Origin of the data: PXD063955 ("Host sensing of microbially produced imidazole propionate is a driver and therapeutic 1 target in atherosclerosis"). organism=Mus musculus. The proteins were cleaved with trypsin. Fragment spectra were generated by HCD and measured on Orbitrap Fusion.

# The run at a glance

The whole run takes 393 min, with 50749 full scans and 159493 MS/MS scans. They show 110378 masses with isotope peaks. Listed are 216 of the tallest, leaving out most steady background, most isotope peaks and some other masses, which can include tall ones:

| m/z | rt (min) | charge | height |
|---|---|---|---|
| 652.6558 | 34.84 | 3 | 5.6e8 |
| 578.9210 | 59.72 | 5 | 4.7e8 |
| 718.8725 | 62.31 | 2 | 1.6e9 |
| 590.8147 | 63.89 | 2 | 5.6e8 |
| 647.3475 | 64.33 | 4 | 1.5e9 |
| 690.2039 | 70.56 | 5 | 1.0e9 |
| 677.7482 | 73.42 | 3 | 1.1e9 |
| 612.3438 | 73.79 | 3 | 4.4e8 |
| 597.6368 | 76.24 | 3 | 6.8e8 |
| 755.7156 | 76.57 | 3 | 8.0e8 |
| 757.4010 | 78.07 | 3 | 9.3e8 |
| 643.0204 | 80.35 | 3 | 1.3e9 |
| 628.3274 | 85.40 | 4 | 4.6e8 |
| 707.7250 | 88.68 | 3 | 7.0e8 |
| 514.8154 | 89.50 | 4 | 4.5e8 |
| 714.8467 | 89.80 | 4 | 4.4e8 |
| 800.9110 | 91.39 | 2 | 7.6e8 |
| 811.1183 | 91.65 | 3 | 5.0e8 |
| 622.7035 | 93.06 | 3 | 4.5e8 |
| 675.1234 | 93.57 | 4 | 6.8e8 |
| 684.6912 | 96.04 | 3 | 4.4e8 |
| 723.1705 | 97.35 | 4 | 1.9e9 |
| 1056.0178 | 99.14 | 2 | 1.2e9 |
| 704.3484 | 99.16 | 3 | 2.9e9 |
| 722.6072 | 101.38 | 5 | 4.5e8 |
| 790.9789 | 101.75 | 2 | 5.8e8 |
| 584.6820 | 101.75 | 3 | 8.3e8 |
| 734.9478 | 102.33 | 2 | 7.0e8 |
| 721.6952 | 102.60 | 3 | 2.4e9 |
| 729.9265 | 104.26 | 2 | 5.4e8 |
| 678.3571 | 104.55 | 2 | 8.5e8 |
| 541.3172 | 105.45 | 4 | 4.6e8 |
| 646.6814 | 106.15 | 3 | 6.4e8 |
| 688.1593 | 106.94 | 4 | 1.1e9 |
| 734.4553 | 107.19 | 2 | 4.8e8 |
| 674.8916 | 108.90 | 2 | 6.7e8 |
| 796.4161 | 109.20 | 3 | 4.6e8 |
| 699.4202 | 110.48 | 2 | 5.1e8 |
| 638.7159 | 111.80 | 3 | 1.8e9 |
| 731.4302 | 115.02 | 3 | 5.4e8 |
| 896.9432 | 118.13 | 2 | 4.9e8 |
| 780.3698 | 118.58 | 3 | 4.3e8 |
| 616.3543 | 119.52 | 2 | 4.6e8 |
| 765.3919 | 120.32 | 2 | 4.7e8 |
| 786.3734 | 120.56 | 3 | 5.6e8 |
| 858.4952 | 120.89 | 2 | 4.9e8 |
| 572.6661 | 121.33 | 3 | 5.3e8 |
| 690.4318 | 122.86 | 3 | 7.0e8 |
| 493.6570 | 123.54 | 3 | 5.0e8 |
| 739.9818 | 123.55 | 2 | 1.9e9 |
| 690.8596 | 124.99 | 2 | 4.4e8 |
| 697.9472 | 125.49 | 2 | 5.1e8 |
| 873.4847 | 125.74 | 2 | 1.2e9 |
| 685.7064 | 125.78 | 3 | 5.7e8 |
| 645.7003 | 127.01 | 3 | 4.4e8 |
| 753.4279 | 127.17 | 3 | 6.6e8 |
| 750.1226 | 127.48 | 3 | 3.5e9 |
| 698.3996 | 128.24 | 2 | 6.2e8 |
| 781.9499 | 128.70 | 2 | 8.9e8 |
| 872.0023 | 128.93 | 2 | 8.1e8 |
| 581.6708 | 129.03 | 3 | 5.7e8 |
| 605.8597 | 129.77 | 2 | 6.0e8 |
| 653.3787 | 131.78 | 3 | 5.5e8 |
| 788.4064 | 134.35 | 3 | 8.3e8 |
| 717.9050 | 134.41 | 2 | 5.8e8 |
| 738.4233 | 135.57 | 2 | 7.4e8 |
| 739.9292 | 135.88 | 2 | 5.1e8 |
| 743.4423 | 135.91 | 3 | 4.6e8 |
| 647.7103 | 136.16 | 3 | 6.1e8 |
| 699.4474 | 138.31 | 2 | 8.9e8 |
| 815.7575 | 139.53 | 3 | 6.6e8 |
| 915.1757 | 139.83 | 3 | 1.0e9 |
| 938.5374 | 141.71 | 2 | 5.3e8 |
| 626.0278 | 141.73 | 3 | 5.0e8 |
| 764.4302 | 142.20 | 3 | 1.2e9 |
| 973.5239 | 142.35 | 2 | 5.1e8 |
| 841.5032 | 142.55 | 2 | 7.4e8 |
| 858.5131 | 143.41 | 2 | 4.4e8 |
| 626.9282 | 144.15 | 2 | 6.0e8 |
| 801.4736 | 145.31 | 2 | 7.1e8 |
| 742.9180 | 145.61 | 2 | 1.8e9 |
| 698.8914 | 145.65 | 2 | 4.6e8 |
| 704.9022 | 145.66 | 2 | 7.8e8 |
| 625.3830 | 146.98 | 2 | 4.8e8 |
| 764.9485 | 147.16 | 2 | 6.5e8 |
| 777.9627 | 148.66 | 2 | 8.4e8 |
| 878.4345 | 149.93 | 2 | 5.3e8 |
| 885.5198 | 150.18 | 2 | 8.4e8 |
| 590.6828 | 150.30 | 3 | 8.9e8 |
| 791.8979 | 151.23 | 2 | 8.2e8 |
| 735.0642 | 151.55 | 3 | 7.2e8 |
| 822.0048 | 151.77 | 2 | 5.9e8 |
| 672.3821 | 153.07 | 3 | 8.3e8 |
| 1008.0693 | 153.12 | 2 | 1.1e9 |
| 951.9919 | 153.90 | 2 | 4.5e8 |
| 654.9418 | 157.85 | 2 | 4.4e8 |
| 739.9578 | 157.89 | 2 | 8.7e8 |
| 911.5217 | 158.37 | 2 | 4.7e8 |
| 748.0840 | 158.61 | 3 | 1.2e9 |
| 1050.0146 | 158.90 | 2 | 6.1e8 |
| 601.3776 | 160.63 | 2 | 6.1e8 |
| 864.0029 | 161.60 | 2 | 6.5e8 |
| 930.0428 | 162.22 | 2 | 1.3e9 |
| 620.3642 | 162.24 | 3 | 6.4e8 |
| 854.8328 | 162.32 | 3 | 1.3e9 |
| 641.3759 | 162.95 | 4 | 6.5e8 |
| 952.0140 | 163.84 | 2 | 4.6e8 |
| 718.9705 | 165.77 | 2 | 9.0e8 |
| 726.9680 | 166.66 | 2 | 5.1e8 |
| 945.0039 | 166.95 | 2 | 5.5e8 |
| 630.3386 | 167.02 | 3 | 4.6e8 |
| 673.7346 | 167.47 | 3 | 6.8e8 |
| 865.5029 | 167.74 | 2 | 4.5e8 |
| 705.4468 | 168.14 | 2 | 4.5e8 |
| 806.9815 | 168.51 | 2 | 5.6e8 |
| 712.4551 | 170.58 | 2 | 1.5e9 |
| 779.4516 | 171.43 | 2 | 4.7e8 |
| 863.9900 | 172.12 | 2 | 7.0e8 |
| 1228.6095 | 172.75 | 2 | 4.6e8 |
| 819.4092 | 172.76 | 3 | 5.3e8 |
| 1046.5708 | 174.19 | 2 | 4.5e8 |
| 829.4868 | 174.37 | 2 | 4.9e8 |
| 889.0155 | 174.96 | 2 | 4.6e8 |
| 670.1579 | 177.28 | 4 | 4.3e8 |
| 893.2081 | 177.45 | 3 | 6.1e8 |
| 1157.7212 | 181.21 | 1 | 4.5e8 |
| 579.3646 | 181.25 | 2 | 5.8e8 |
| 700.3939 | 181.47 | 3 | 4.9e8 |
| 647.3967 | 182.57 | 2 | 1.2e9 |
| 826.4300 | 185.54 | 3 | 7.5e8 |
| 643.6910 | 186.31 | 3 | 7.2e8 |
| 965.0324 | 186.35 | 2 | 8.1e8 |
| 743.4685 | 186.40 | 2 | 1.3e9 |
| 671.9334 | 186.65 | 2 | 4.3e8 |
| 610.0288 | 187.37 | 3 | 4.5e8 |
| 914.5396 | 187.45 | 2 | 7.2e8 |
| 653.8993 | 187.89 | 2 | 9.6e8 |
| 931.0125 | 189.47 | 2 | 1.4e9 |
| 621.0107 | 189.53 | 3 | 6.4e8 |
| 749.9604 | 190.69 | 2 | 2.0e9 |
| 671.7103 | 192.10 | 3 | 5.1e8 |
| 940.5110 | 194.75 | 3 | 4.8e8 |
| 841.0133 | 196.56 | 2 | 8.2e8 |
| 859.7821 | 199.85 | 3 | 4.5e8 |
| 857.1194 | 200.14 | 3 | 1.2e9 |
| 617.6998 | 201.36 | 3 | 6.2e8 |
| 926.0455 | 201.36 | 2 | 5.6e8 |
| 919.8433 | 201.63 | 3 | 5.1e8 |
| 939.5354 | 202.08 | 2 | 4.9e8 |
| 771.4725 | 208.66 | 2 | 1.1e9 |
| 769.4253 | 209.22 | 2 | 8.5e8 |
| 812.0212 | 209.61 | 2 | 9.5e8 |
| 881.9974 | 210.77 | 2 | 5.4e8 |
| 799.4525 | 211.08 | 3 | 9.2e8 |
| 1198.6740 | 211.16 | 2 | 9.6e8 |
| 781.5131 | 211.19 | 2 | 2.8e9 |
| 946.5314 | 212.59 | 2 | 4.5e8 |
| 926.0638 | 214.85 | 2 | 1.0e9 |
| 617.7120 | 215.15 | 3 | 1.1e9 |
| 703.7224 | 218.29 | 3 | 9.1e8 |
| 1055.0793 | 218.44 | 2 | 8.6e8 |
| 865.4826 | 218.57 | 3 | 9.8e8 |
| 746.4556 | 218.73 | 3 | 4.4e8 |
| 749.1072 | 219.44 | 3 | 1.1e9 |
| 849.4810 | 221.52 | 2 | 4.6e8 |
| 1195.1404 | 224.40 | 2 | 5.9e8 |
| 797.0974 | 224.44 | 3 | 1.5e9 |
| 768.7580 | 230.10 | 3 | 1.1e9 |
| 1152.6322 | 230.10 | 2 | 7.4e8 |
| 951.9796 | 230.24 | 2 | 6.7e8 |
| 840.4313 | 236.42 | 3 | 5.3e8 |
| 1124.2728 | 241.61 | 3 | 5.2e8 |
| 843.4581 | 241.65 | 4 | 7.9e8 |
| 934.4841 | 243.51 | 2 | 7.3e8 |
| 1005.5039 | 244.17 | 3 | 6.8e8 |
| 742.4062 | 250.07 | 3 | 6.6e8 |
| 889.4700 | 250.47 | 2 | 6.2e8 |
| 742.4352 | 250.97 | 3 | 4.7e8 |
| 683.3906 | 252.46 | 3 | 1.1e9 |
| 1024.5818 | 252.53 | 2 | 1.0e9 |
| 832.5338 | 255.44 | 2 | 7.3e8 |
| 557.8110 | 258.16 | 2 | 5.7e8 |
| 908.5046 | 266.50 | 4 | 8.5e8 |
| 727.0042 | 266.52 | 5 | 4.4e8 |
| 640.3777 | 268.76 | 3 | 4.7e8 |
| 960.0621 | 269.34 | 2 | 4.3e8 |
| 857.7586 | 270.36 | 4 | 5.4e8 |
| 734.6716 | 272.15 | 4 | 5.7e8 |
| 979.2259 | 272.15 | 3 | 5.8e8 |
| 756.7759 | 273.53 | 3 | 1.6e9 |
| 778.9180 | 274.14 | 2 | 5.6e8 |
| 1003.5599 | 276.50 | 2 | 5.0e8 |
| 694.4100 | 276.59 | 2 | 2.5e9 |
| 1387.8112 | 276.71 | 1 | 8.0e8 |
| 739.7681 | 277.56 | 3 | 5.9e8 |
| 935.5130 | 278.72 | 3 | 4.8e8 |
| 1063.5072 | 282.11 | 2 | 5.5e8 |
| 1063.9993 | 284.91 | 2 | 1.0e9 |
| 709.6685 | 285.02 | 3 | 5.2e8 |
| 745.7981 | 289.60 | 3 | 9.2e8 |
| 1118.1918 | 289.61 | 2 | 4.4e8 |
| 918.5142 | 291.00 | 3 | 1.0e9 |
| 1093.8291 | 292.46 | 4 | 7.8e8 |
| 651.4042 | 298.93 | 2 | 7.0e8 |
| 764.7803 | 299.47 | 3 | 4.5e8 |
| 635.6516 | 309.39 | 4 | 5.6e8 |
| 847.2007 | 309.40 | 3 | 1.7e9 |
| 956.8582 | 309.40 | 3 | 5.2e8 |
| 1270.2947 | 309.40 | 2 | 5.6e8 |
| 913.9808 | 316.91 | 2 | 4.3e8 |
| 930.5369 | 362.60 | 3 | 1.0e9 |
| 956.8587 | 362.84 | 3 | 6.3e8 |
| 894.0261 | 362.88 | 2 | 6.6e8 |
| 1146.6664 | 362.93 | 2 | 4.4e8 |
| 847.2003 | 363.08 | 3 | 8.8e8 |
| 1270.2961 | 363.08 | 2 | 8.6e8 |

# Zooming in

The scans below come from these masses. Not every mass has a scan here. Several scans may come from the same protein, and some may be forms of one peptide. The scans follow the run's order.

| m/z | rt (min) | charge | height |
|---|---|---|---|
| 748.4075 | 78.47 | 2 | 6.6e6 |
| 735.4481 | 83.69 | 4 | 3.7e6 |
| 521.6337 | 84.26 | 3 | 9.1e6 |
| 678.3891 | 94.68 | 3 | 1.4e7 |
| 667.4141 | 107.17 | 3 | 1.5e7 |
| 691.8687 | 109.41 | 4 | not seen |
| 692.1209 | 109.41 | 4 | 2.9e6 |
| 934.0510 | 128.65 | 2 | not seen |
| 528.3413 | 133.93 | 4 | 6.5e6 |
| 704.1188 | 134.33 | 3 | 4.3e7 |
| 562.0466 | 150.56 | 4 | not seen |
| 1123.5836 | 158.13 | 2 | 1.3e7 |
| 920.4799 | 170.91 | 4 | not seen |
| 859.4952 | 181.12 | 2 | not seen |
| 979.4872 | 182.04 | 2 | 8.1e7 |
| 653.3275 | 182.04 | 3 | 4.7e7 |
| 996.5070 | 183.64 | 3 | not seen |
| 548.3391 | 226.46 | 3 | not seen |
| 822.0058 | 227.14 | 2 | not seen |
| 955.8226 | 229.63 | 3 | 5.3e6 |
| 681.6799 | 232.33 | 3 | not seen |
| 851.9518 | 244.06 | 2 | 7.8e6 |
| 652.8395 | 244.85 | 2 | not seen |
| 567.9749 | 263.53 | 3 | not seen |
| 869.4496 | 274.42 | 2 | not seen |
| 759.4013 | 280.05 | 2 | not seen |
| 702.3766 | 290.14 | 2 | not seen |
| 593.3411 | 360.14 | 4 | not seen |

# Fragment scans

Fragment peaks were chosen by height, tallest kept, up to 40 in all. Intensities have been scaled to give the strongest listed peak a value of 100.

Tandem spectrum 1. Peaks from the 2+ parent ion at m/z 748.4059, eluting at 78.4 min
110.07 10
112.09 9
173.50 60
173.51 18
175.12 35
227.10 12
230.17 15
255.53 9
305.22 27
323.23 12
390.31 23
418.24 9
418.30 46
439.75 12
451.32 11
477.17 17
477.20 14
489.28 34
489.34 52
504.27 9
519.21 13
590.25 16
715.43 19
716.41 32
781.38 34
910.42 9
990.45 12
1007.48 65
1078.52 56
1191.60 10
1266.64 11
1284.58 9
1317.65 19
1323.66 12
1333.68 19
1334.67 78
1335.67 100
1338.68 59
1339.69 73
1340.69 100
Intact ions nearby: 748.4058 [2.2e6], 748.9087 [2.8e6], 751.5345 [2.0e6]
Interpreted peaks:
| m/z | ion |
|---|---|
| 112.09 | R-NH3 immonium |
| 175.12 | y1 |
| 305.22 | cleaved tag |
| 390.31 | a1 |
| 418.24 | y4 |
| 418.30 | b1 |
| 489.28 | y5 |
| 489.34 | b2 |
| 519.21 | PEYE internal |
| 590.25 | PEYEA internal |
| 715.43 | b4 |
| 781.38 | y7 |
| 990.45 | y9-NH3 |
| 1007.48 | y9 |
| 1078.52 | y10 |
Call: [TMTpro]-LAPEYEAAATR (confidence 99%)
From: Protein disulfide-isomerase A3 (Pdia3, P27773)

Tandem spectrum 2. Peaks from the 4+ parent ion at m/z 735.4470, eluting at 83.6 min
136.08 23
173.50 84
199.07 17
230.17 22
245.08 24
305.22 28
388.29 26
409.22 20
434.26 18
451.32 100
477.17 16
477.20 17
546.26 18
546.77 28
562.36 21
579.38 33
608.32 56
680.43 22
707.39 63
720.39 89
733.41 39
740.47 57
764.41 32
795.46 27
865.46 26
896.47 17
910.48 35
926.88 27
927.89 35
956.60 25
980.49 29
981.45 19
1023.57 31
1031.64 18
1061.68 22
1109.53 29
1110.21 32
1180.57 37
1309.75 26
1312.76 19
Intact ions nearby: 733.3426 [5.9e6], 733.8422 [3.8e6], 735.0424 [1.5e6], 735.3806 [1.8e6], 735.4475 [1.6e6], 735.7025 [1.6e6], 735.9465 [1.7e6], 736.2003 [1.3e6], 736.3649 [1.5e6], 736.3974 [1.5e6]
Interpreted peaks:
| m/z | ion |
|---|---|
| 305.22 | cleaved tag |
| 434.26 | b1 |
| 451.32 | y1 |
| 720.39 | b4 |
| 740.47 | y11³⁺ |
| 956.60 | y8²⁺ |
| 1061.68 | y10²⁺ |
| 1110.21 | y11²⁺ |
Call: [TMTpro]-EATNPPIIQEEK[TMTpro]PK[TMTpro]K[TMTpro] (confidence 90%)
From: Protein disulfide-isomerase A3 (Pdia3, P27773)

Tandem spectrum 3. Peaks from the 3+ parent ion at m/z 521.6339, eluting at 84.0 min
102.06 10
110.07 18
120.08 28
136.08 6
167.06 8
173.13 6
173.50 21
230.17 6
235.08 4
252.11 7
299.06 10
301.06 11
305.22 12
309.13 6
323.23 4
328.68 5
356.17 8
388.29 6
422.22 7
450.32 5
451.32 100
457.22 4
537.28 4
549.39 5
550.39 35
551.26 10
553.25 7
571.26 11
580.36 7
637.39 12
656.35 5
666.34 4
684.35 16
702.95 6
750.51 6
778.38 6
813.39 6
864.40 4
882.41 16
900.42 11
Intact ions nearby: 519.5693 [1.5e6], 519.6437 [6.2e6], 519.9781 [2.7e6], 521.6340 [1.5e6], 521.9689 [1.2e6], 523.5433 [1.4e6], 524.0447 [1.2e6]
Interpreted peaks:
| m/z | ion |
|---|---|
| 102.06 | E immonium |
| 110.07 | H immonium |
| 120.08 | F immonium |
| 305.22 | cleaved tag |
| 356.17 | b3 |
| 451.32 | y1 |
| 457.22 | b4 |
| 550.39 | y2 |
| 553.25 | b5-H2O |
| 571.26 | b5 |
| 656.35 | a6 |
| 666.34 | b6-H2O |
| 684.35 | b6 |
| 750.51 | y4 |
| 813.39 | b7 |
| 882.41 | b8-H2O |
| 900.42 | b8 |
Call: FAHTNIESLVK[TMTpro] (confidence 99%)
From: Protein disulfide-isomerase A3 (Pdia3, P27773)

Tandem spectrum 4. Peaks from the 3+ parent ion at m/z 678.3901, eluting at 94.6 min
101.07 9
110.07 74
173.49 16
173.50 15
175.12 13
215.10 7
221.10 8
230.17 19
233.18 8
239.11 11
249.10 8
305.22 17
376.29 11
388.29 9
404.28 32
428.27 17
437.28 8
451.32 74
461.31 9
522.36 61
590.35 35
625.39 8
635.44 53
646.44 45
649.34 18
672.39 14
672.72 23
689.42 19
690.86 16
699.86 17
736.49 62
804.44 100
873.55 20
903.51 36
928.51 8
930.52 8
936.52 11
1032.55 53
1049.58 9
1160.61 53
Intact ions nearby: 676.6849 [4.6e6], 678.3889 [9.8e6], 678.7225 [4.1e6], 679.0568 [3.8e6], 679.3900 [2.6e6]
Interpreted peaks:
| m/z | ion |
|---|---|
| 101.07 | Q immonium |
| 110.07 | H immonium |
| 215.10 | VD internal |
| 221.10 | HT-H2O internal |
| 239.11 | HT internal |
| 305.22 | cleaved tag |
| 376.29 | a1 |
| 404.28 | b1 |
| 428.27 | y5-H2O²⁺ |
| 437.28 | y5²⁺ |
| 451.32 | y1 |
| 461.31 | b2 |
| 522.36 | y2 |
| 590.35 | b3 |
| 635.44 | y3 |
| 649.34 | b9²⁺ |
| 672.39 | p-H2O³⁺ |
| 672.72 | p-H2O³⁺ iso1 |
| 689.42 | b4 |
| 690.86 | b10-H2O²⁺ |
| 699.86 | b10²⁺ |
| 736.49 | y4 |
| 804.44 | b5 |
| 873.55 | y5 |
| 903.51 | b6 |
| 1032.55 | b7 |
| 1160.61 | b8 |
Call: [TMTpro]-VGEVDVEQHTLAK[TMTpro] (confidence 99%)
From: G2/mitotic-specific cyclin-B1 (Ccnb1, P24860)

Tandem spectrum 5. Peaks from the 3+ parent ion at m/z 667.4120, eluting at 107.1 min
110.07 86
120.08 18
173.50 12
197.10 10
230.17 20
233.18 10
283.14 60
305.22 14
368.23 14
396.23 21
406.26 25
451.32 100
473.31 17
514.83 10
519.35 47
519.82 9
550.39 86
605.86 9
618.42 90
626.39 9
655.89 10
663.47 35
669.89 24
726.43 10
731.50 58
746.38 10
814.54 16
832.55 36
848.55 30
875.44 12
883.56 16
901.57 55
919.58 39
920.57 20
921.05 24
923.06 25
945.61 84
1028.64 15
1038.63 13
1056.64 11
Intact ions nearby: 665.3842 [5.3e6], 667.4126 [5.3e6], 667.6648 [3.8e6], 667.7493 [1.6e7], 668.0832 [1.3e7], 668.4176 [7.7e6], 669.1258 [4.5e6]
Interpreted peaks:
| m/z | ion |
|---|---|
| 305.22 | cleaved tag |
| 451.32 | y1 |
| 848.55 | b2-H2O |
Call: [TMTpro]-K[TMTpro]EIAAELGEK[TMTpro] (confidence 60%); alternatively something unlisted (confidence 40%)
From: Nucleolar protein 9 (Nop9, Q8BMC4), if the peptide is right
Apparently also in the isolation window: [TMTpro]-TIVITSHPGQIVK[TMTpro], 3+, precursor 667.75. Ions: b2 519.35, y2 550.39, b3 618.42, y3 663.47, b4 731.50, b5 832.55, b6 919.58, y6 945.61, b7 1056.64

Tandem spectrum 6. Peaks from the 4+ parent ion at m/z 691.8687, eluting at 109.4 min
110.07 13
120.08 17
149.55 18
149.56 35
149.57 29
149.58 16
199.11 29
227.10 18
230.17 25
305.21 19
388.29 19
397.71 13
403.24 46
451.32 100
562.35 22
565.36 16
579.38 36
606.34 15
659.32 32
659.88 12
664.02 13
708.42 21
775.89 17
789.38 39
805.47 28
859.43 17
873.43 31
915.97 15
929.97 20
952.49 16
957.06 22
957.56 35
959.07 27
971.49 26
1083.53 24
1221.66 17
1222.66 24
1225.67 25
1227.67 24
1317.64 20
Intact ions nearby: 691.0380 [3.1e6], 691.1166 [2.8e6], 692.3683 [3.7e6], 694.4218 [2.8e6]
Interpreted peaks:
| m/z | ion |
|---|---|
| 110.07 | H immonium |
| 199.11 | TP internal |
| 227.10 | PE internal |
| 305.21 | cleaved tag |
| 403.24 | y4²⁺ |
| 451.32 | y1 |
| 562.35 | y2-NH3 |
| 579.38 | y2 |
| 659.32 | b10²⁺ |
| 708.42 | y3 |
| 789.38 | b12²⁺ |
| 805.47 | y4 |
| 873.43 | b14²⁺ |
| 929.97 | b15²⁺ |
| 952.49 | b7 |
| 971.49 | b16-H2O²⁺ |
| 1083.53 | b8 |
| 1317.64 | b10 |
Call: [TMTpro]-ESTATGTMPHPYPALTPEQK[TMTpro] (confidence 99%)
From: Fructose-bisphosphate aldolase (Aldoa, A6ZI44)

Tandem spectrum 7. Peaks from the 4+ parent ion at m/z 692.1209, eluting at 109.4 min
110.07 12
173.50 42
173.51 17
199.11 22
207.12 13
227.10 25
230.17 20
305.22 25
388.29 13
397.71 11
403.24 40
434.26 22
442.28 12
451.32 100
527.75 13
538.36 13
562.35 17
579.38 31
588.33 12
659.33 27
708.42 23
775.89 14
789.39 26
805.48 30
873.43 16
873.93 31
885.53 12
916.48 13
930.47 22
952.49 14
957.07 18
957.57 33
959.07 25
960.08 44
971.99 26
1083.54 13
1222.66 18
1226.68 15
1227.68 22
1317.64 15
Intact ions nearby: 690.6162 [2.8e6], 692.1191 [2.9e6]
Interpreted peaks:
| m/z | ion |
|---|---|
| 110.07 | H immonium |
| 199.11 | TP internal |
| 227.10 | PE internal |
| 305.22 | cleaved tag |
| 403.24 | y4²⁺ |
| 434.26 | b1 |
| 451.32 | y1 |
| 562.35 | y2-NH3 |
| 579.38 | y2 |
| 659.33 | b10²⁺ |
| 708.42 | y3 |
| 789.39 | b12²⁺ |
| 805.48 | y4 |
| 873.43 | b14²⁺ |
| 873.93 | b14²⁺ iso1 |
| 952.49 | b7 |
| 1083.54 | b8 |
| 1317.64 | b10 |
Call: [TMTpro]-ESTATGTMPHPYPALTPEQK[TMTpro] via the M+1 peak (confidence 99%)
From: Fructose-bisphosphate aldolase (Aldoa, A6ZI44)

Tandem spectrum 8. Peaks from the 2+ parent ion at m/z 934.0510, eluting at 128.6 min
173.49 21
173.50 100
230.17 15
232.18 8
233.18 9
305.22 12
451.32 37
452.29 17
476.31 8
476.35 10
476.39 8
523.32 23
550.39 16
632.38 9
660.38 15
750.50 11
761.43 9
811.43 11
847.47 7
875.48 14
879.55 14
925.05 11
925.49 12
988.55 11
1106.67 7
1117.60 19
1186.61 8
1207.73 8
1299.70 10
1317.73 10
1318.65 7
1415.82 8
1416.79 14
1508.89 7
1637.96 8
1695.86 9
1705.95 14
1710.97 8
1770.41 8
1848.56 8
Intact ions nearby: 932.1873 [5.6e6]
Compared with scan 3, this peptide measures about 304.21 Da heavier. Recurring here: that scan's y1, y2 and y4. Moved by the same mass: scan 3's b3 to 660.38, b4 to 761.43, b5 to 875.48, b6 to 988.55, b7 to 1117.60.
Interpreted peaks:
| m/z | ion |
|---|---|
| 305.22 | cleaved tag |
| 451.32 | y1 |
| 452.29 | b1 |
| 523.32 | b2 |
| 550.39 | y2 |
| 632.38 | a3 |
| 660.38 | b3 |
| 750.50 | y4 |
| 761.43 | b4 |
| 875.48 | b5 |
| 879.55 | y5 |
| 925.05 | p-H2O²⁺ |
| 988.55 | b6 |
| 1106.67 | y7 |
| 1117.60 | b7 |
| 1186.61 | b8-H2O |
| 1207.73 | y8 |
| 1299.70 | b9-H2O |
| 1317.73 | b9 |
| 1415.82 | y10 |
| 1416.79 | b10 |
Call: [TMTpro]-FAHTNIESLVK[TMTpro] (confidence 99%)
From: Protein disulfide-isomerase A3 (Pdia3, P27773)

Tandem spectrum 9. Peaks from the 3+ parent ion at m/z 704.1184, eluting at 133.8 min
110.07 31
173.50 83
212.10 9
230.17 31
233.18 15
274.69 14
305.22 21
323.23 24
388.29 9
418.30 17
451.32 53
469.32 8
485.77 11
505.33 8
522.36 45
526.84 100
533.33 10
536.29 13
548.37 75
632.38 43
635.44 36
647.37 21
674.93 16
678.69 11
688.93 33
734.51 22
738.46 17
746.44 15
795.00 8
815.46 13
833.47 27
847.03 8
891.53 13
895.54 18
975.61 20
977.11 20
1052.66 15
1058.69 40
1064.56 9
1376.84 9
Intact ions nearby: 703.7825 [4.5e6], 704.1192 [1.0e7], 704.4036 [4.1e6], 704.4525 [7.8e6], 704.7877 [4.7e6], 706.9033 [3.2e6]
Interpreted peaks:
| m/z | ion |
|---|---|
| 212.10 | PN internal |
| 305.22 | cleaved tag |
| 418.30 | b1 |
| 451.32 | y1 |
| 469.32 | b3²⁺ |
| 505.33 | b2 |
| 522.36 | y2 |
| 526.84 | b4²⁺ |
| 632.38 | b6²⁺ |
| 635.44 | y3 |
| 688.93 | b7²⁺ |
| 734.51 | y4 |
| 738.46 | b8²⁺ |
| 795.00 | b9²⁺ |
| 847.03 | y10²⁺ |
| 1052.66 | b4 |
| 1058.69 | y7 |
| 1376.84 | b7 |
Call: [TMTpro]-LSK[TMTpro]DPNIVIAK[TMTpro] (confidence 99%)
From: Protein disulfide-isomerase A3 (Pdia3, P27773)

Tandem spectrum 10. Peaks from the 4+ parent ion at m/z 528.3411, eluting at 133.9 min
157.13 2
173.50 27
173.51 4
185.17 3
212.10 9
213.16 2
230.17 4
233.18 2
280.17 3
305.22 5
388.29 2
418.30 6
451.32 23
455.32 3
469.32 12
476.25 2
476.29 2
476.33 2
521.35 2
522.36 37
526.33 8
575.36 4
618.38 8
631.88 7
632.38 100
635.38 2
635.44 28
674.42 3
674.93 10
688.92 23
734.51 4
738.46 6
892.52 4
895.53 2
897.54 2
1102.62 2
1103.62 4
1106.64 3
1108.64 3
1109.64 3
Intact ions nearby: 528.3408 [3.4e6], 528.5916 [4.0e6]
Same neutral mass as scan 9, in a different charge state and at about the same time. Recurring here: that scan's b3²⁺, b6²⁺, b7²⁺, b8²⁺, y1, y2, y3 and y4.
Interpreted peaks:
| m/z | ion |
|---|---|
| 185.17 | IV-CO internal |
| 212.10 | PN internal |
| 213.16 | IV internal |
| 305.22 | cleaved tag |
| 418.30 | b1 |
| 451.32 | y1 |
| 469.32 | b3²⁺ |
| 522.36 | y2 |
| 575.36 | b5²⁺ |
| 632.38 | b6²⁺ |
| 635.44 | y3 |
| 688.92 | b7²⁺ |
| 734.51 | y4 |
| 738.46 | b8²⁺ |
Call: [TMTpro]-LSK[TMTpro]DPNIVIAK[TMTpro] (confidence 99%)
From: Protein disulfide-isomerase A3 (Pdia3, P27773)

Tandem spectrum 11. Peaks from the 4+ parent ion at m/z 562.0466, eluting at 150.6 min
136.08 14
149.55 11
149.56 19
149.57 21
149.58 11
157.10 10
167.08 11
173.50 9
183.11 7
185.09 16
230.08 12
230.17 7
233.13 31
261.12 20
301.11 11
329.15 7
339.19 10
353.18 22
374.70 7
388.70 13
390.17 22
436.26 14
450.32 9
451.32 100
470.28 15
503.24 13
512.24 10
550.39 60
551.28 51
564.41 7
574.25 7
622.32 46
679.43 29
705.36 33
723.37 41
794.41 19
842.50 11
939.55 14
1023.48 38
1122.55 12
Interpreted peaks:
| m/z | ion |
|---|---|
| 136.08 | Y immonium |
| 157.10 | PS-CO internal |
| 167.08 | PS-H2O internal |
| 185.09 | PS internal |
| 230.08 | ND internal |
| 233.13 | PY-CO internal |
| 261.12 | PY internal |
| 301.11 | AND internal |
| 329.15 | NDV internal |
| 390.17 | PYE internal |
| 436.26 | b1 |
| 451.32 | y1 |
| 470.28 | y5²⁺ |
| 550.39 | y2 |
| 551.28 | b2 |
| 574.25 | PSPYE internal |
| 622.32 | b3 |
| 679.43 | y3 |
| 705.36 | b4-H2O |
| 723.37 | b4 |
| 794.41 | b5 |
| 842.50 | y4 |
| 939.55 | y5 |
| 1023.48 | b7 |
| 1122.55 | b8 |
Call: [TMTpro]-MDATANDVPSPYEVK[TMTpro] (confidence 99%)
From: Protein disulfide-isomerase A3 (Pdia3, P27773)

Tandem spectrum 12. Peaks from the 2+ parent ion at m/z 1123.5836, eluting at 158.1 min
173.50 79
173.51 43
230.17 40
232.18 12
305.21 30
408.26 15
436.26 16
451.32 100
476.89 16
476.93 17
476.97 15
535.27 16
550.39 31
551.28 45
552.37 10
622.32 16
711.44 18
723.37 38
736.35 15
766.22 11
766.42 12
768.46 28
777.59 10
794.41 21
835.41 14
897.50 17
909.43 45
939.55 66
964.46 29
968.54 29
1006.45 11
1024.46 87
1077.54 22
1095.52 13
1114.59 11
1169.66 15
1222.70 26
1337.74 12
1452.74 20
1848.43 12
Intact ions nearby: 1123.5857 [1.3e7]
Relative to scan 11, this peptide measures about 1.00 Da heavier. Recurring here: that scan's b1, b2, b3, b4, b5, y1, y2 and y5. Shifted by that mass: scan 11's b7 to 1024.46.
Interpreted peaks:
| m/z | ion |
|---|---|
| 305.21 | cleaved tag |
| 408.26 | a1 |
| 436.26 | b1 |
| 451.32 | y1 |
| 550.39 | y2 |
| 551.28 | b2 |
| 622.32 | b3 |
| 723.37 | b4 |
| 794.41 | b5 |
| 909.43 | b6 |
| 939.55 | y5 |
| 1006.45 | b7-H2O |
| 1024.46 | b7 |
| 1222.70 | y8 |
| 1337.74 | y9 |
Call: [TMTpro]-MDATAN[Deamidated]DVPSPYEVK[TMTpro] (confidence 99%)
From: Protein disulfide-isomerase A3 (Pdia3, P27773)

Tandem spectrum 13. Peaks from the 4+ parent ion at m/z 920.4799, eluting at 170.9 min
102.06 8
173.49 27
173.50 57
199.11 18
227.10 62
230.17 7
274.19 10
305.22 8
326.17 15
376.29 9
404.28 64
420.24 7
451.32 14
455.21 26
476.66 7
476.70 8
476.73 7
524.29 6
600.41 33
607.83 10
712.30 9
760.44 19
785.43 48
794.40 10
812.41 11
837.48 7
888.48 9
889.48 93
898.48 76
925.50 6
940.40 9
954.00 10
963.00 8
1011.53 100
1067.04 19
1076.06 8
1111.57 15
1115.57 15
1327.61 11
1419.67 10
Interpreted peaks:
| m/z | ion |
|---|---|
| 102.06 | E immonium |
| 199.11 | EP-CO internal |
| 227.10 | EP internal |
| 305.22 | cleaved tag |
| 326.17 | PEV internal |
| 376.29 | a1 |
| 404.28 | b1 |
| 451.32 | y1 |
| 455.21 | EPEV internal |
| 600.41 | b3 |
| 712.30 | PVC[Carbamidomethyl]EPE internal |
| 760.44 | b4 |
| 785.43 | y10²⁺ |
| 889.48 | b5 |
| 898.48 | y12²⁺ |
| 954.00 | y13-H2O²⁺ |
| 963.00 | y13²⁺ |
| 1011.53 | y14²⁺ |
| 1067.04 | y15-H2O²⁺ |
| 1076.06 | y15²⁺ |
| 1111.57 | y16²⁺ |
| 1115.57 | b7 |
Call: [TMTpro]-VPVC[Carbamidomethyl]EPEVELAEPEPEPELEHVREEK[TMTpro] via the M+1 peak (confidence 90%)
From: G2/mitotic-specific cyclin-B1 (Ccnb1, P24860)

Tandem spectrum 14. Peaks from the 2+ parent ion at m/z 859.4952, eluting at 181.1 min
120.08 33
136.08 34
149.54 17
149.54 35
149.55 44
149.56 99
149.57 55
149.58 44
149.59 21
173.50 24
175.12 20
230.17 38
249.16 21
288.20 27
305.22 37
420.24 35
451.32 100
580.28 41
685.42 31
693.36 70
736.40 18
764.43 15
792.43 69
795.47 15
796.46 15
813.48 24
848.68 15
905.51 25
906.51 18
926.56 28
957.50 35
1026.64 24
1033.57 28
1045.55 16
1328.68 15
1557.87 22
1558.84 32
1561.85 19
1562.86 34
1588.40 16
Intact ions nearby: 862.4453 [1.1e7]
Interpreted peaks:
| m/z | ion |
|---|---|
| 120.08 | F immonium |
| 305.22 | cleaved tag |
| 420.24 | b1 |
| 451.32 | y1 |
| 580.28 | b2 |
| 685.42 | y3 |
| 693.36 | b3 |
| 764.43 | a4 |
| 792.43 | b4 |
| 795.47 | y4-H2O |
| 796.46 | y4-NH3 |
| 813.48 | y4 |
| 905.51 | b5 |
| 926.56 | y5 |
| 1033.57 | b6 |
Call: [TMTpro]-DC[Carbamidomethyl]LVLQSFK[TMTpro] (confidence 99%)
From: Phosphatidylinositol 4-phosphate 5-kinase type-1 alpha (Pip5k1a, P70182)

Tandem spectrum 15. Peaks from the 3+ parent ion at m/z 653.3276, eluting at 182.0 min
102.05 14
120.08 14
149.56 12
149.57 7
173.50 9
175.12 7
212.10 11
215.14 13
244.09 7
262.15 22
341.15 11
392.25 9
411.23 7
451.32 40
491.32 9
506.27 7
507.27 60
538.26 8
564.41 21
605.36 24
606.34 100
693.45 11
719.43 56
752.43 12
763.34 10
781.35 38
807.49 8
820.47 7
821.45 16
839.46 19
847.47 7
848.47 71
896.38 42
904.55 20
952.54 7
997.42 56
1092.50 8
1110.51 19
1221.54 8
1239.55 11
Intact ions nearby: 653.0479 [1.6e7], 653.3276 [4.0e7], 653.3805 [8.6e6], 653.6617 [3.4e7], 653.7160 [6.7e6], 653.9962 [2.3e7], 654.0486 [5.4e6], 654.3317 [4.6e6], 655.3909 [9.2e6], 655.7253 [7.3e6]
Interpreted peaks:
| m/z | ion |
|---|---|
| 102.05 | E immonium |
| 120.08 | F immonium |
| 175.12 | y1 |
| 215.14 | LT internal |
| 244.09 | EN internal |
| 262.15 | y2 |
| 392.25 | b1 |
| 507.27 | b2 |
| 538.26 | y4 |
| 606.34 | b3 |
| 719.43 | b4 |
| 763.34 | y6-H2O |
| 781.35 | y6 |
| 820.47 | a5 |
| 848.47 | b5 |
| 896.38 | y7 |
| 997.42 | y8 |
| 1092.50 | y9-H2O |
| 1110.51 | y9 |
| 1221.54 | y10-H2O |
| 1239.55 | y10 |
Call: [TMTpro]-SDVLELTDENFESR (confidence 99%)
From: Protein disulfide-isomerase A3 (Pdia3, P27773)

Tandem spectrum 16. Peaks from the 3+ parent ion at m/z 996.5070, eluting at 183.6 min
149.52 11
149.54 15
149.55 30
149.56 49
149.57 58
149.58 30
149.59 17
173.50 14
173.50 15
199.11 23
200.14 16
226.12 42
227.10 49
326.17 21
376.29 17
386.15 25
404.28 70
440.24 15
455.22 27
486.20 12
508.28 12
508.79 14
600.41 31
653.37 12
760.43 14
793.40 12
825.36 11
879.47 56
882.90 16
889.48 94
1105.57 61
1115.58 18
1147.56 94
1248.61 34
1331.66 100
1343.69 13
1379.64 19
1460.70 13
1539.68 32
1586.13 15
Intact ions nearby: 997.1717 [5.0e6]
Interpreted peaks:
| m/z | ion |
|---|---|
| 199.11 | EP-CO internal |
| 227.10 | EP internal |
| 326.17 | PEV internal |
| 376.29 | a1 |
| 404.28 | b1 |
| 440.24 | y7²⁺ |
| 455.22 | EPEV internal |
| 486.20 | PVC[Carbamidomethyl]E internal |
| 600.41 | b3 |
| 653.37 | y5 |
| 760.43 | b4 |
| 879.47 | y7 |
| 889.48 | b5 |
| 1105.57 | y9 |
| 1115.58 | b7 |
| 1331.66 | y11 |
| 1343.69 | b9 |
| 1460.70 | y12 |
Call: [TMTpro]-VPVC[Carbamidomethyl]EPEVELAEPEPEPELEHVR (confidence 99%)
From: G2/mitotic-specific cyclin-B1 (Ccnb1, P24860)

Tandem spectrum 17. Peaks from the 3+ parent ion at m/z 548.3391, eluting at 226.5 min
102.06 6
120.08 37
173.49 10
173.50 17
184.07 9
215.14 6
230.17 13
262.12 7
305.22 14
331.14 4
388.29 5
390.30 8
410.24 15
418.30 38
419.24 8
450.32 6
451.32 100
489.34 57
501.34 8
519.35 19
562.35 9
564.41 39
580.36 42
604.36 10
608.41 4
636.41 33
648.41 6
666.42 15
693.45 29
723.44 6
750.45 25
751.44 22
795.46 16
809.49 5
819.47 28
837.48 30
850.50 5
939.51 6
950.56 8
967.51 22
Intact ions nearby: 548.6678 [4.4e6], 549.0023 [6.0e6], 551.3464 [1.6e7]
Interpreted peaks:
| m/z | ion |
|---|---|
| 102.06 | E immonium |
| 120.08 | F immonium |
| 262.12 | FN internal |
| 305.22 | cleaved tag |
| 390.30 | a1 |
| 418.30 | b1 |
| 451.32 | y1 |
| 489.34 | b2 |
| 562.35 | y2-H2O |
| 580.36 | y2 |
| 608.41 | a3 |
| 636.41 | b3 |
| 693.45 | y3 |
| 750.45 | b4 |
| 809.49 | a5 |
| 819.47 | b5-H2O |
| 837.48 | b5 |
| 950.56 | b6 |
Call: [TMTpro]-LAFNSLLEK[TMTpro] (confidence 99%)
From: Pre-mRNA-processing factor 40 homolog A (Prpf40a, Q9R1C7)

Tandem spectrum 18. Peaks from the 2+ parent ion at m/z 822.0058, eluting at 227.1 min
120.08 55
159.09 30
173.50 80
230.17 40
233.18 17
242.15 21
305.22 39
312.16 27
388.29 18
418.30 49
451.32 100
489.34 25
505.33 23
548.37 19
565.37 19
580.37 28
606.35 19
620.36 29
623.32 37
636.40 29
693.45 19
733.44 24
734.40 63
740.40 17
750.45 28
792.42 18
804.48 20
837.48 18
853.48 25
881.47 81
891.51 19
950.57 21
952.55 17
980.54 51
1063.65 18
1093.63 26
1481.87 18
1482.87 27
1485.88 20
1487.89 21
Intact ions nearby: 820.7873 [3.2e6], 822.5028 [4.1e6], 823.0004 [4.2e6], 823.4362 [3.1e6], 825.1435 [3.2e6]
The same neutral mass as scan 17, at another charge. The peaks in common include scan 17's b2, b3, b4, b5, b6, y1, y2 and y3.
Interpreted peaks:
| m/z | ion |
|---|---|
| 120.08 | F immonium |
| 305.22 | cleaved tag |
| 418.30 | b1 |
| 451.32 | y1 |
| 489.34 | b2 |
| 580.37 | y2 |
| 636.40 | b3 |
| 693.45 | y3 |
| 750.45 | b4 |
| 837.48 | b5 |
| 950.57 | b6 |
| 1063.65 | b7 |
Call: [TMTpro]-LAFNSLLEK[TMTpro] (confidence 99%)
From: Pre-mRNA-processing factor 40 homolog A (Prpf40a, Q9R1C7)
Apparently also in the isolation window: [TMTpro]-SLVEASSSGVSVLSLC[Carbamidomethyl]EK[TMTpro], 3+, precursor 820.79. Ions: b2 505.33, b4 733.44, y3 740.40, b5 804.48, y4 853.48

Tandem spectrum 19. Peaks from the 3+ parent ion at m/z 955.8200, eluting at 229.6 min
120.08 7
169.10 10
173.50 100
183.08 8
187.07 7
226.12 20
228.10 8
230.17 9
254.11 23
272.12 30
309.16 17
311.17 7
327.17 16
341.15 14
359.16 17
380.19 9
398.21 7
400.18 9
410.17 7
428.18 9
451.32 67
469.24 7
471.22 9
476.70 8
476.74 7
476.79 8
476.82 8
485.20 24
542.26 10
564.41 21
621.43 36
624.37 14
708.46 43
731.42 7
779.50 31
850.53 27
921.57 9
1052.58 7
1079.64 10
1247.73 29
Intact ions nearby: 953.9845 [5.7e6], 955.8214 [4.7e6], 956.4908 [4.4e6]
Interpreted peaks:
| m/z | ion |
|---|---|
| 120.08 | F immonium |
| 169.10 | PA internal |
| 183.08 | b2-H2O |
| 187.07 | DA internal |
| 226.12 | GPA internal |
| 254.11 | b3-H2O |
| 272.12 | b3 |
| 311.17 | PAAA internal |
| 327.17 | PAGT internal |
| 341.15 | b4-H2O |
| 359.16 | b4 |
| 398.21 | PAGTA internal |
| 428.18 | b5-H2O |
| 451.32 | y1 |
| 469.24 | PAGTAA internal |
| 485.20 | b6-H2O |
| 564.41 | y2 |
| 621.43 | y3 |
| 624.37 | y11²⁺ |
| 708.46 | y4 |
| 779.50 | y5 |
| 850.53 | y6 |
| 921.57 | y7 |
| 1079.64 | y9 |
| 1247.73 | y11 |
Call: [Acetyl]-ASASSGPAAAGFSSLDAGAPAGTAAASGIK[TMTpro] (confidence 90%)
From: Phosphatidylinositol 4-phosphate 5-kinase type-1 alpha (Pip5k1a, P70182)

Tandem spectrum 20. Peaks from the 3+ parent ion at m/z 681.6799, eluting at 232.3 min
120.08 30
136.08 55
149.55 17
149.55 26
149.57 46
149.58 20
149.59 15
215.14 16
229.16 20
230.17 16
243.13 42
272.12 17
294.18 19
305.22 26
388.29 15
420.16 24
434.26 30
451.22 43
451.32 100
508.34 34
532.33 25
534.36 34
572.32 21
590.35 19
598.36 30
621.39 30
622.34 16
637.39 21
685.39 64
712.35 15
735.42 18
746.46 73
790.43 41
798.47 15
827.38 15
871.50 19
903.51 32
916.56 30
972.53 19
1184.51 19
Interpreted peaks:
| m/z | ion |
|---|---|
| 120.08 | F immonium |
| 136.08 | Y immonium |
| 229.16 | y2 |
| 305.22 | cleaved tag |
| 434.26 | b1 |
| 532.33 | y4 |
| 712.35 | b3 |
| 746.46 | y6 |
| 827.38 | b4 |
| 916.56 | y8 |
| 1184.51 | b8 |
Call: [TMTpro]-EYDDNGEGITIFRPL (confidence 99%)
From: Protein disulfide-isomerase A3 (Pdia3, P27773)

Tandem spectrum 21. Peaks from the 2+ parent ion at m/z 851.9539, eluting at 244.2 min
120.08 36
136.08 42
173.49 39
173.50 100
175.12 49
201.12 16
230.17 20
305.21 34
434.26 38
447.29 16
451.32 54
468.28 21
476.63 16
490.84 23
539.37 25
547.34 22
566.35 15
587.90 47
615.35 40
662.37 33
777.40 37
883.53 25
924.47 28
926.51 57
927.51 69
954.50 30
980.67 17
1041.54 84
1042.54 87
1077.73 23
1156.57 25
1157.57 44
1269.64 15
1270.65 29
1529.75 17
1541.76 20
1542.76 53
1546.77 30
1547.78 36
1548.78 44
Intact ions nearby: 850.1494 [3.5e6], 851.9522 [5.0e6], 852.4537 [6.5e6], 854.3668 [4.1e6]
Interpreted peaks:
| m/z | ion |
|---|---|
| 120.08 | F immonium |
| 136.08 | Y immonium |
| 175.12 | y1 |
| 305.21 | cleaved tag |
| 434.26 | b1 |
| 547.34 | b2 |
| 662.37 | b3 |
| 777.40 | b4 |
| 924.47 | b5 |
| 926.51 | y7 |
| 1041.54 | y8 |
| 1042.54 | y8 iso1 |
| 1156.57 | y9 |
| 1269.64 | y10 |
Call: [TMTpro]-ELN[Deamidated]DFISYLQR (confidence 99%)
From: Protein disulfide-isomerase A3 (Pdia3, P27773)

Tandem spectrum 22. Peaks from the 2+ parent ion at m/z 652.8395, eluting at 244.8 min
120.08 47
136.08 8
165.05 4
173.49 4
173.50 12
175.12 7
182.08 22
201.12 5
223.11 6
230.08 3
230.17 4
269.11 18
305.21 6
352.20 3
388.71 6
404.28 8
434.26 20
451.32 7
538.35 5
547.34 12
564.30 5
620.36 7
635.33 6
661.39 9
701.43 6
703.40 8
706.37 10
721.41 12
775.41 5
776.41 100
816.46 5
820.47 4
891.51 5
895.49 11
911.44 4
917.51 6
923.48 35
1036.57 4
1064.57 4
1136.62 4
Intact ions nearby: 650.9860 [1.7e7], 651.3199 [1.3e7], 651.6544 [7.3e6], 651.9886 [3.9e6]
Interpreted peaks:
| m/z | ion |
|---|---|
| 120.08 | F immonium |
| 136.08 | Y immonium |
| 182.08 | y1 |
| 201.12 | IS internal |
| 230.08 | ND internal |
| 269.11 | y2 |
| 305.21 | cleaved tag |
| 434.26 | b1 |
| 547.34 | b2 |
| 661.39 | b3 |
| 776.41 | b4 |
| 895.49 | a5 |
| 923.48 | b5 |
| 1036.57 | b6 |
Call: [TMTpro]-ELNDFISY (confidence 99%)
From: Protein disulfide-isomerase A3 (Pdia3, P27773)

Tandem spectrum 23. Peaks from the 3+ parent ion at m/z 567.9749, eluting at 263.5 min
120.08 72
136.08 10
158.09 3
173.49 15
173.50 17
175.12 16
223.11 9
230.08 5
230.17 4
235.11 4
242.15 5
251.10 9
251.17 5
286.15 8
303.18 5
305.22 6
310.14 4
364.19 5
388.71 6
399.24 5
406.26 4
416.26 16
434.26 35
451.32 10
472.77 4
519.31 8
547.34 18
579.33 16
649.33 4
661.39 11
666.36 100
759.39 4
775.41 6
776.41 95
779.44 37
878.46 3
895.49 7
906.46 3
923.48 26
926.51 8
Compared with scan 21, the neutral mass is about 0.99 Da lighter. Recurring here: scan 21's b1, b2, y1 and y7. Shifted by that mass: that scan's b3 to 661.39, b4 to 776.41, b5 to 923.48.
Interpreted peaks:
| m/z | ion |
|---|---|
| 120.08 | F immonium |
| 136.08 | Y immonium |
| 158.09 | y1-NH3 |
| 175.12 | y1 |
| 223.11 | SY-CO internal |
| 230.08 | ND internal |
| 242.15 | LQ internal |
| 251.10 | SY internal |
| 286.15 | y2-NH3 |
| 303.18 | y2 |
| 305.22 | cleaved tag |
| 364.19 | ISY internal |
| 399.24 | y3-NH3 |
| 406.26 | a1 |
| 416.26 | y3 |
| 434.26 | b1 |
| 547.34 | b2 |
| 579.33 | y4 |
| 649.33 | y5-NH3 |
| 661.39 | b3 |
| 666.36 | y5 |
| 759.39 | b4-NH3 |
| 776.41 | b4 |
| 779.44 | y6 |
| 895.49 | a5 |
| 906.46 | b5-NH3 |
| 923.48 | b5 |
| 926.51 | y7 |
Call: [TMTpro]-ELNDFISYLQR (confidence 99%)
From: Protein disulfide-isomerase A3 (Pdia3, P27773)

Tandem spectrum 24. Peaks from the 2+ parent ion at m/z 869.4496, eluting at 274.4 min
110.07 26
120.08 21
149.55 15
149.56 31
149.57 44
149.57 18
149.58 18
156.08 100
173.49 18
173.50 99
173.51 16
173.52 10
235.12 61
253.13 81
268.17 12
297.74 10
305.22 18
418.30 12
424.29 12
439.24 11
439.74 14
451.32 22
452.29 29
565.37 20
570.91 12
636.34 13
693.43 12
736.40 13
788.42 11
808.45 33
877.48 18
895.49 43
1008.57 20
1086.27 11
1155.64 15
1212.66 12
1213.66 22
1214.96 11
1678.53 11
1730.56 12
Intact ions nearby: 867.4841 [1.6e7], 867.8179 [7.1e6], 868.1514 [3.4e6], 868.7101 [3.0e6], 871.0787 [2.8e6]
Interpreted peaks:
| m/z | ion |
|---|---|
| 110.07 | H immonium |
| 120.08 | F immonium |
| 156.08 | y1 |
| 235.12 | y2-H2O |
| 253.13 | y2 |
| 305.22 | cleaved tag |
| 424.29 | a1 |
| 452.29 | b1 |
| 565.37 | b2 |
| 693.43 | b3 |
| 808.45 | b4 |
| 877.48 | b5-H2O |
| 895.49 | b5 |
| 1008.57 | b6 |
| 1155.64 | b7 |
| 1212.66 | b8 |
Call: [TMTpro]-FIQDSIFGLC[Carbamidomethyl]PH (confidence 99%)
From: Protein disulfide-isomerase A3 (Pdia3, P27773)

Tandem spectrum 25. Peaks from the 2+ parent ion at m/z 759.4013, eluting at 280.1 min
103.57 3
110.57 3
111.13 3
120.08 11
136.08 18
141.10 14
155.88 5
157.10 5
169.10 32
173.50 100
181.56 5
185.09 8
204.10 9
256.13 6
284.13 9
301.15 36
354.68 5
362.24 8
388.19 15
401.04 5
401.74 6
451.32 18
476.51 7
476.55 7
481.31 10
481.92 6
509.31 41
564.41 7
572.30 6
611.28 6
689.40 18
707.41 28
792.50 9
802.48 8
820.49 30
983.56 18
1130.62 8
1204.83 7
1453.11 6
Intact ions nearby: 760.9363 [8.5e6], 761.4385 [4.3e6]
Interpreted peaks:
| m/z | ion |
|---|---|
| 120.08 | F immonium |
| 136.08 | Y immonium |
| 141.10 | PA-CO internal |
| 157.10 | SP-CO internal |
| 169.10 | PA internal |
| 185.09 | SP internal |
| 204.10 | y2 |
| 256.13 | SPA internal |
| 284.13 | y3-NH3 |
| 301.15 | y3 |
| 362.24 | b1 |
| 388.19 | y4 |
| 481.31 | a2 |
| 509.31 | b2 |
| 689.40 | b4-H2O |
| 707.41 | b4 |
| 792.50 | a5 |
| 802.48 | b5-H2O |
| 820.49 | b5 |
| 983.56 | b6 |
| 1130.62 | b7 |
Call: [TMTpro]-GFPTIYFSPAN (confidence 99%)
From: Protein disulfide-isomerase A3 (Pdia3, P27773)

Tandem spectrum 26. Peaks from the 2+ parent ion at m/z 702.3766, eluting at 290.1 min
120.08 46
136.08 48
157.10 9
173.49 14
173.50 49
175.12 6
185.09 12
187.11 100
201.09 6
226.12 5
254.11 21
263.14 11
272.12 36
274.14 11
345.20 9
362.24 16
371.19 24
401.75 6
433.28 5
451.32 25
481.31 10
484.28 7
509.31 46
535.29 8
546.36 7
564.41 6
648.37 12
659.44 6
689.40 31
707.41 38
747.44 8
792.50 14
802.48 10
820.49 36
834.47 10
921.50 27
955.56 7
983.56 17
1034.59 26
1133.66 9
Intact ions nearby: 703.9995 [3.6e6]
Compared with scan 25, this peptide measures about 114.05 Da lighter. Recurring here: scan 25's b1, b2, b4, b5 and b6. Moved by the same mass: that scan's y3 to 187.11 (y2 here), y4 to 274.14 (y3 here).
Interpreted peaks:
| m/z | ion |
|---|---|
| 120.08 | F immonium |
| 136.08 | Y immonium |
| 157.10 | SP-CO internal |
| 185.09 | SP internal |
| 187.11 | y2 |
| 274.14 | y3 |
| 362.24 | b1 |
| 481.31 | a2 |
| 509.31 | b2 |
| 689.40 | b4-H2O |
| 707.41 | b4 |
| 792.50 | a5 |
| 802.48 | b5-H2O |
| 820.49 | b5 |
| 955.56 | a6 |
| 983.56 | b6 |
Call: [TMTpro]-GFPTIYFSPA (confidence 99%)
From: Protein disulfide-isomerase A3 (Pdia3, P27773)

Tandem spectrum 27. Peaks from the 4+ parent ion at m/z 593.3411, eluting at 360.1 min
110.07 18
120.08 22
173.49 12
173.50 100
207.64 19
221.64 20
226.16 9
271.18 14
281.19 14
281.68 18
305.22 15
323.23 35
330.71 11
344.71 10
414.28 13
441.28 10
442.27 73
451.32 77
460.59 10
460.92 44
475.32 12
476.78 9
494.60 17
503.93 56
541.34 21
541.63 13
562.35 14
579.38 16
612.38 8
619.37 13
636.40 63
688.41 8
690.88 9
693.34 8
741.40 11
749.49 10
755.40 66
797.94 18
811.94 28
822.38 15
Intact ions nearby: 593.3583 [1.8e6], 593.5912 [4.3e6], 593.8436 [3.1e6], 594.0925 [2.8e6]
Interpreted peaks:
| m/z | ion |
|---|---|
| 110.07 | H immonium |
| 221.64 | b1²⁺ |
| 226.16 | y1²⁺ |
| 271.18 | b2²⁺ |
| 305.22 | cleaved tag |
| 414.28 | a1 |
| 442.27 | b1 |
| 451.32 | y1 |
| 541.34 | b2 |
| 612.38 | b3 |
| 619.37 | y3-NH3 |
| 636.40 | y3 |
| 749.49 | y4 |
Call: [TMTpro]-HVAMEMK[TMTpro]ADINAK[TMTpro] (confidence 99%)
From: Adenylate cyclase type 5 (Adcy5, P84309)

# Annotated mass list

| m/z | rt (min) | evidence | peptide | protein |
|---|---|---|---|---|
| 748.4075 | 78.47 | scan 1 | [TMTpro]-LAPEYEAAATR | Pdia3 |
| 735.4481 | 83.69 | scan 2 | [TMTpro]-EATNPPIIQEEK[TMTpro]PK[TMTpro]K[TMTpro] | Pdia3 |
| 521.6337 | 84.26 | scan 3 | FAHTNIESLVK[TMTpro] | Pdia3 |
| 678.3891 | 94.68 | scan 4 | [TMTpro]-VGEVDVEQHTLAK[TMTpro] | Ccnb1 |
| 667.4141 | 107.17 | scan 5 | [TMTpro]-K[TMTpro]EIAAELGEK[TMTpro] (uncertain) | Nop9, if the peptide is right |
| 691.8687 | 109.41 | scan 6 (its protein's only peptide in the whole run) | [TMTpro]-ESTATGTMPHPYPALTPEQK[TMTpro] | Aldoa (rests on one peptide) |
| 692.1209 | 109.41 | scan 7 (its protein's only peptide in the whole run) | [TMTpro]-ESTATGTMPHPYPALTPEQK[TMTpro] via the M+1 peak | Aldoa (rests on one peptide) |
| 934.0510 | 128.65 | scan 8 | [TMTpro]-FAHTNIESLVK[TMTpro] | Pdia3 |
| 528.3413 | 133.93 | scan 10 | [TMTpro]-LSK[TMTpro]DPNIVIAK[TMTpro] | Pdia3 |
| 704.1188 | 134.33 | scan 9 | [TMTpro]-LSK[TMTpro]DPNIVIAK[TMTpro] | Pdia3 |
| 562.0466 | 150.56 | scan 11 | [TMTpro]-MDATANDVPSPYEVK[TMTpro] | Pdia3 |
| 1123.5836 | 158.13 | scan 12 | [TMTpro]-MDATAN[Deamidated]DVPSPYEVK[TMTpro] | Pdia3 |
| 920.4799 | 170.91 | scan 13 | [TMTpro]-VPVC[Carbamidomethyl]EPEVELAEPEPEPELEHVREEK[TMTpro] via the M+1 peak | Ccnb1 |
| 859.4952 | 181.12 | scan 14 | [TMTpro]-DC[Carbamidomethyl]LVLQSFK[TMTpro] | Pip5k1a |
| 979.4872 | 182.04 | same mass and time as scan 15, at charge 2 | [TMTpro]-SDVLELTDENFESR | Pdia3 |
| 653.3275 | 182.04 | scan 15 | [TMTpro]-SDVLELTDENFESR | Pdia3 |
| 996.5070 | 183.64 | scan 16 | [TMTpro]-VPVC[Carbamidomethyl]EPEVELAEPEPEPELEHVR | Ccnb1 |
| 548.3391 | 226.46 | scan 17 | [TMTpro]-LAFNSLLEK[TMTpro] | Prpf40a |
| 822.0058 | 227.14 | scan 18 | [TMTpro]-LAFNSLLEK[TMTpro] | Prpf40a |
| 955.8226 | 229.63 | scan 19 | [Acetyl]-ASASSGPAAAGFSSLDAGAPAGTAAASGIK[TMTpro] | Pip5k1a |
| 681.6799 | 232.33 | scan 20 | [TMTpro]-EYDDNGEGITIFRPL | Pdia3 |
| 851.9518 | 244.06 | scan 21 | [TMTpro]-ELN[Deamidated]DFISYLQR | Pdia3 |
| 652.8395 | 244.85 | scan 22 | [TMTpro]-ELNDFISY | Pdia3 |
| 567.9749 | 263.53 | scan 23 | [TMTpro]-ELNDFISYLQR | Pdia3 |
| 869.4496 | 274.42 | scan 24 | [TMTpro]-FIQDSIFGLC[Carbamidomethyl]PH | Pdia3 |
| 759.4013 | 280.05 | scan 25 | [TMTpro]-GFPTIYFSPAN | Pdia3 |
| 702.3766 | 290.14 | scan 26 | [TMTpro]-GFPTIYFSPA | Pdia3 |
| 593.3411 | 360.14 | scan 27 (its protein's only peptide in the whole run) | [TMTpro]-HVAMEMK[TMTpro]ADINAK[TMTpro] | Adcy5 (rests on one peptide) |

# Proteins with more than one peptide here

- Scans 1, 2, 3, 8, 9, 10, 11, 12, 15, 20, 21, 22, 23, 24, 25 and 26: 12 peptides of Protein disulfide-isomerase A3 (Pdia3, P27773). These scans cover residues 25-38, 63-73, 184-209, 235-246, 423-459 and 472-497 of its 505 residues.
- Scans 4, 13 and 16: 3 peptides of G2/mitotic-specific cyclin-B1 (Ccnb1, P24860). These scans cover residues 86-111 and 309-321 of its 430 residues.
- Scans 14 and 19: 2 peptides of Phosphatidylinositol 4-phosphate 5-kinase type-1 alpha (Pip5k1a, P70182). These scans cover residues 2-31 and 296-304 of its 546 residues.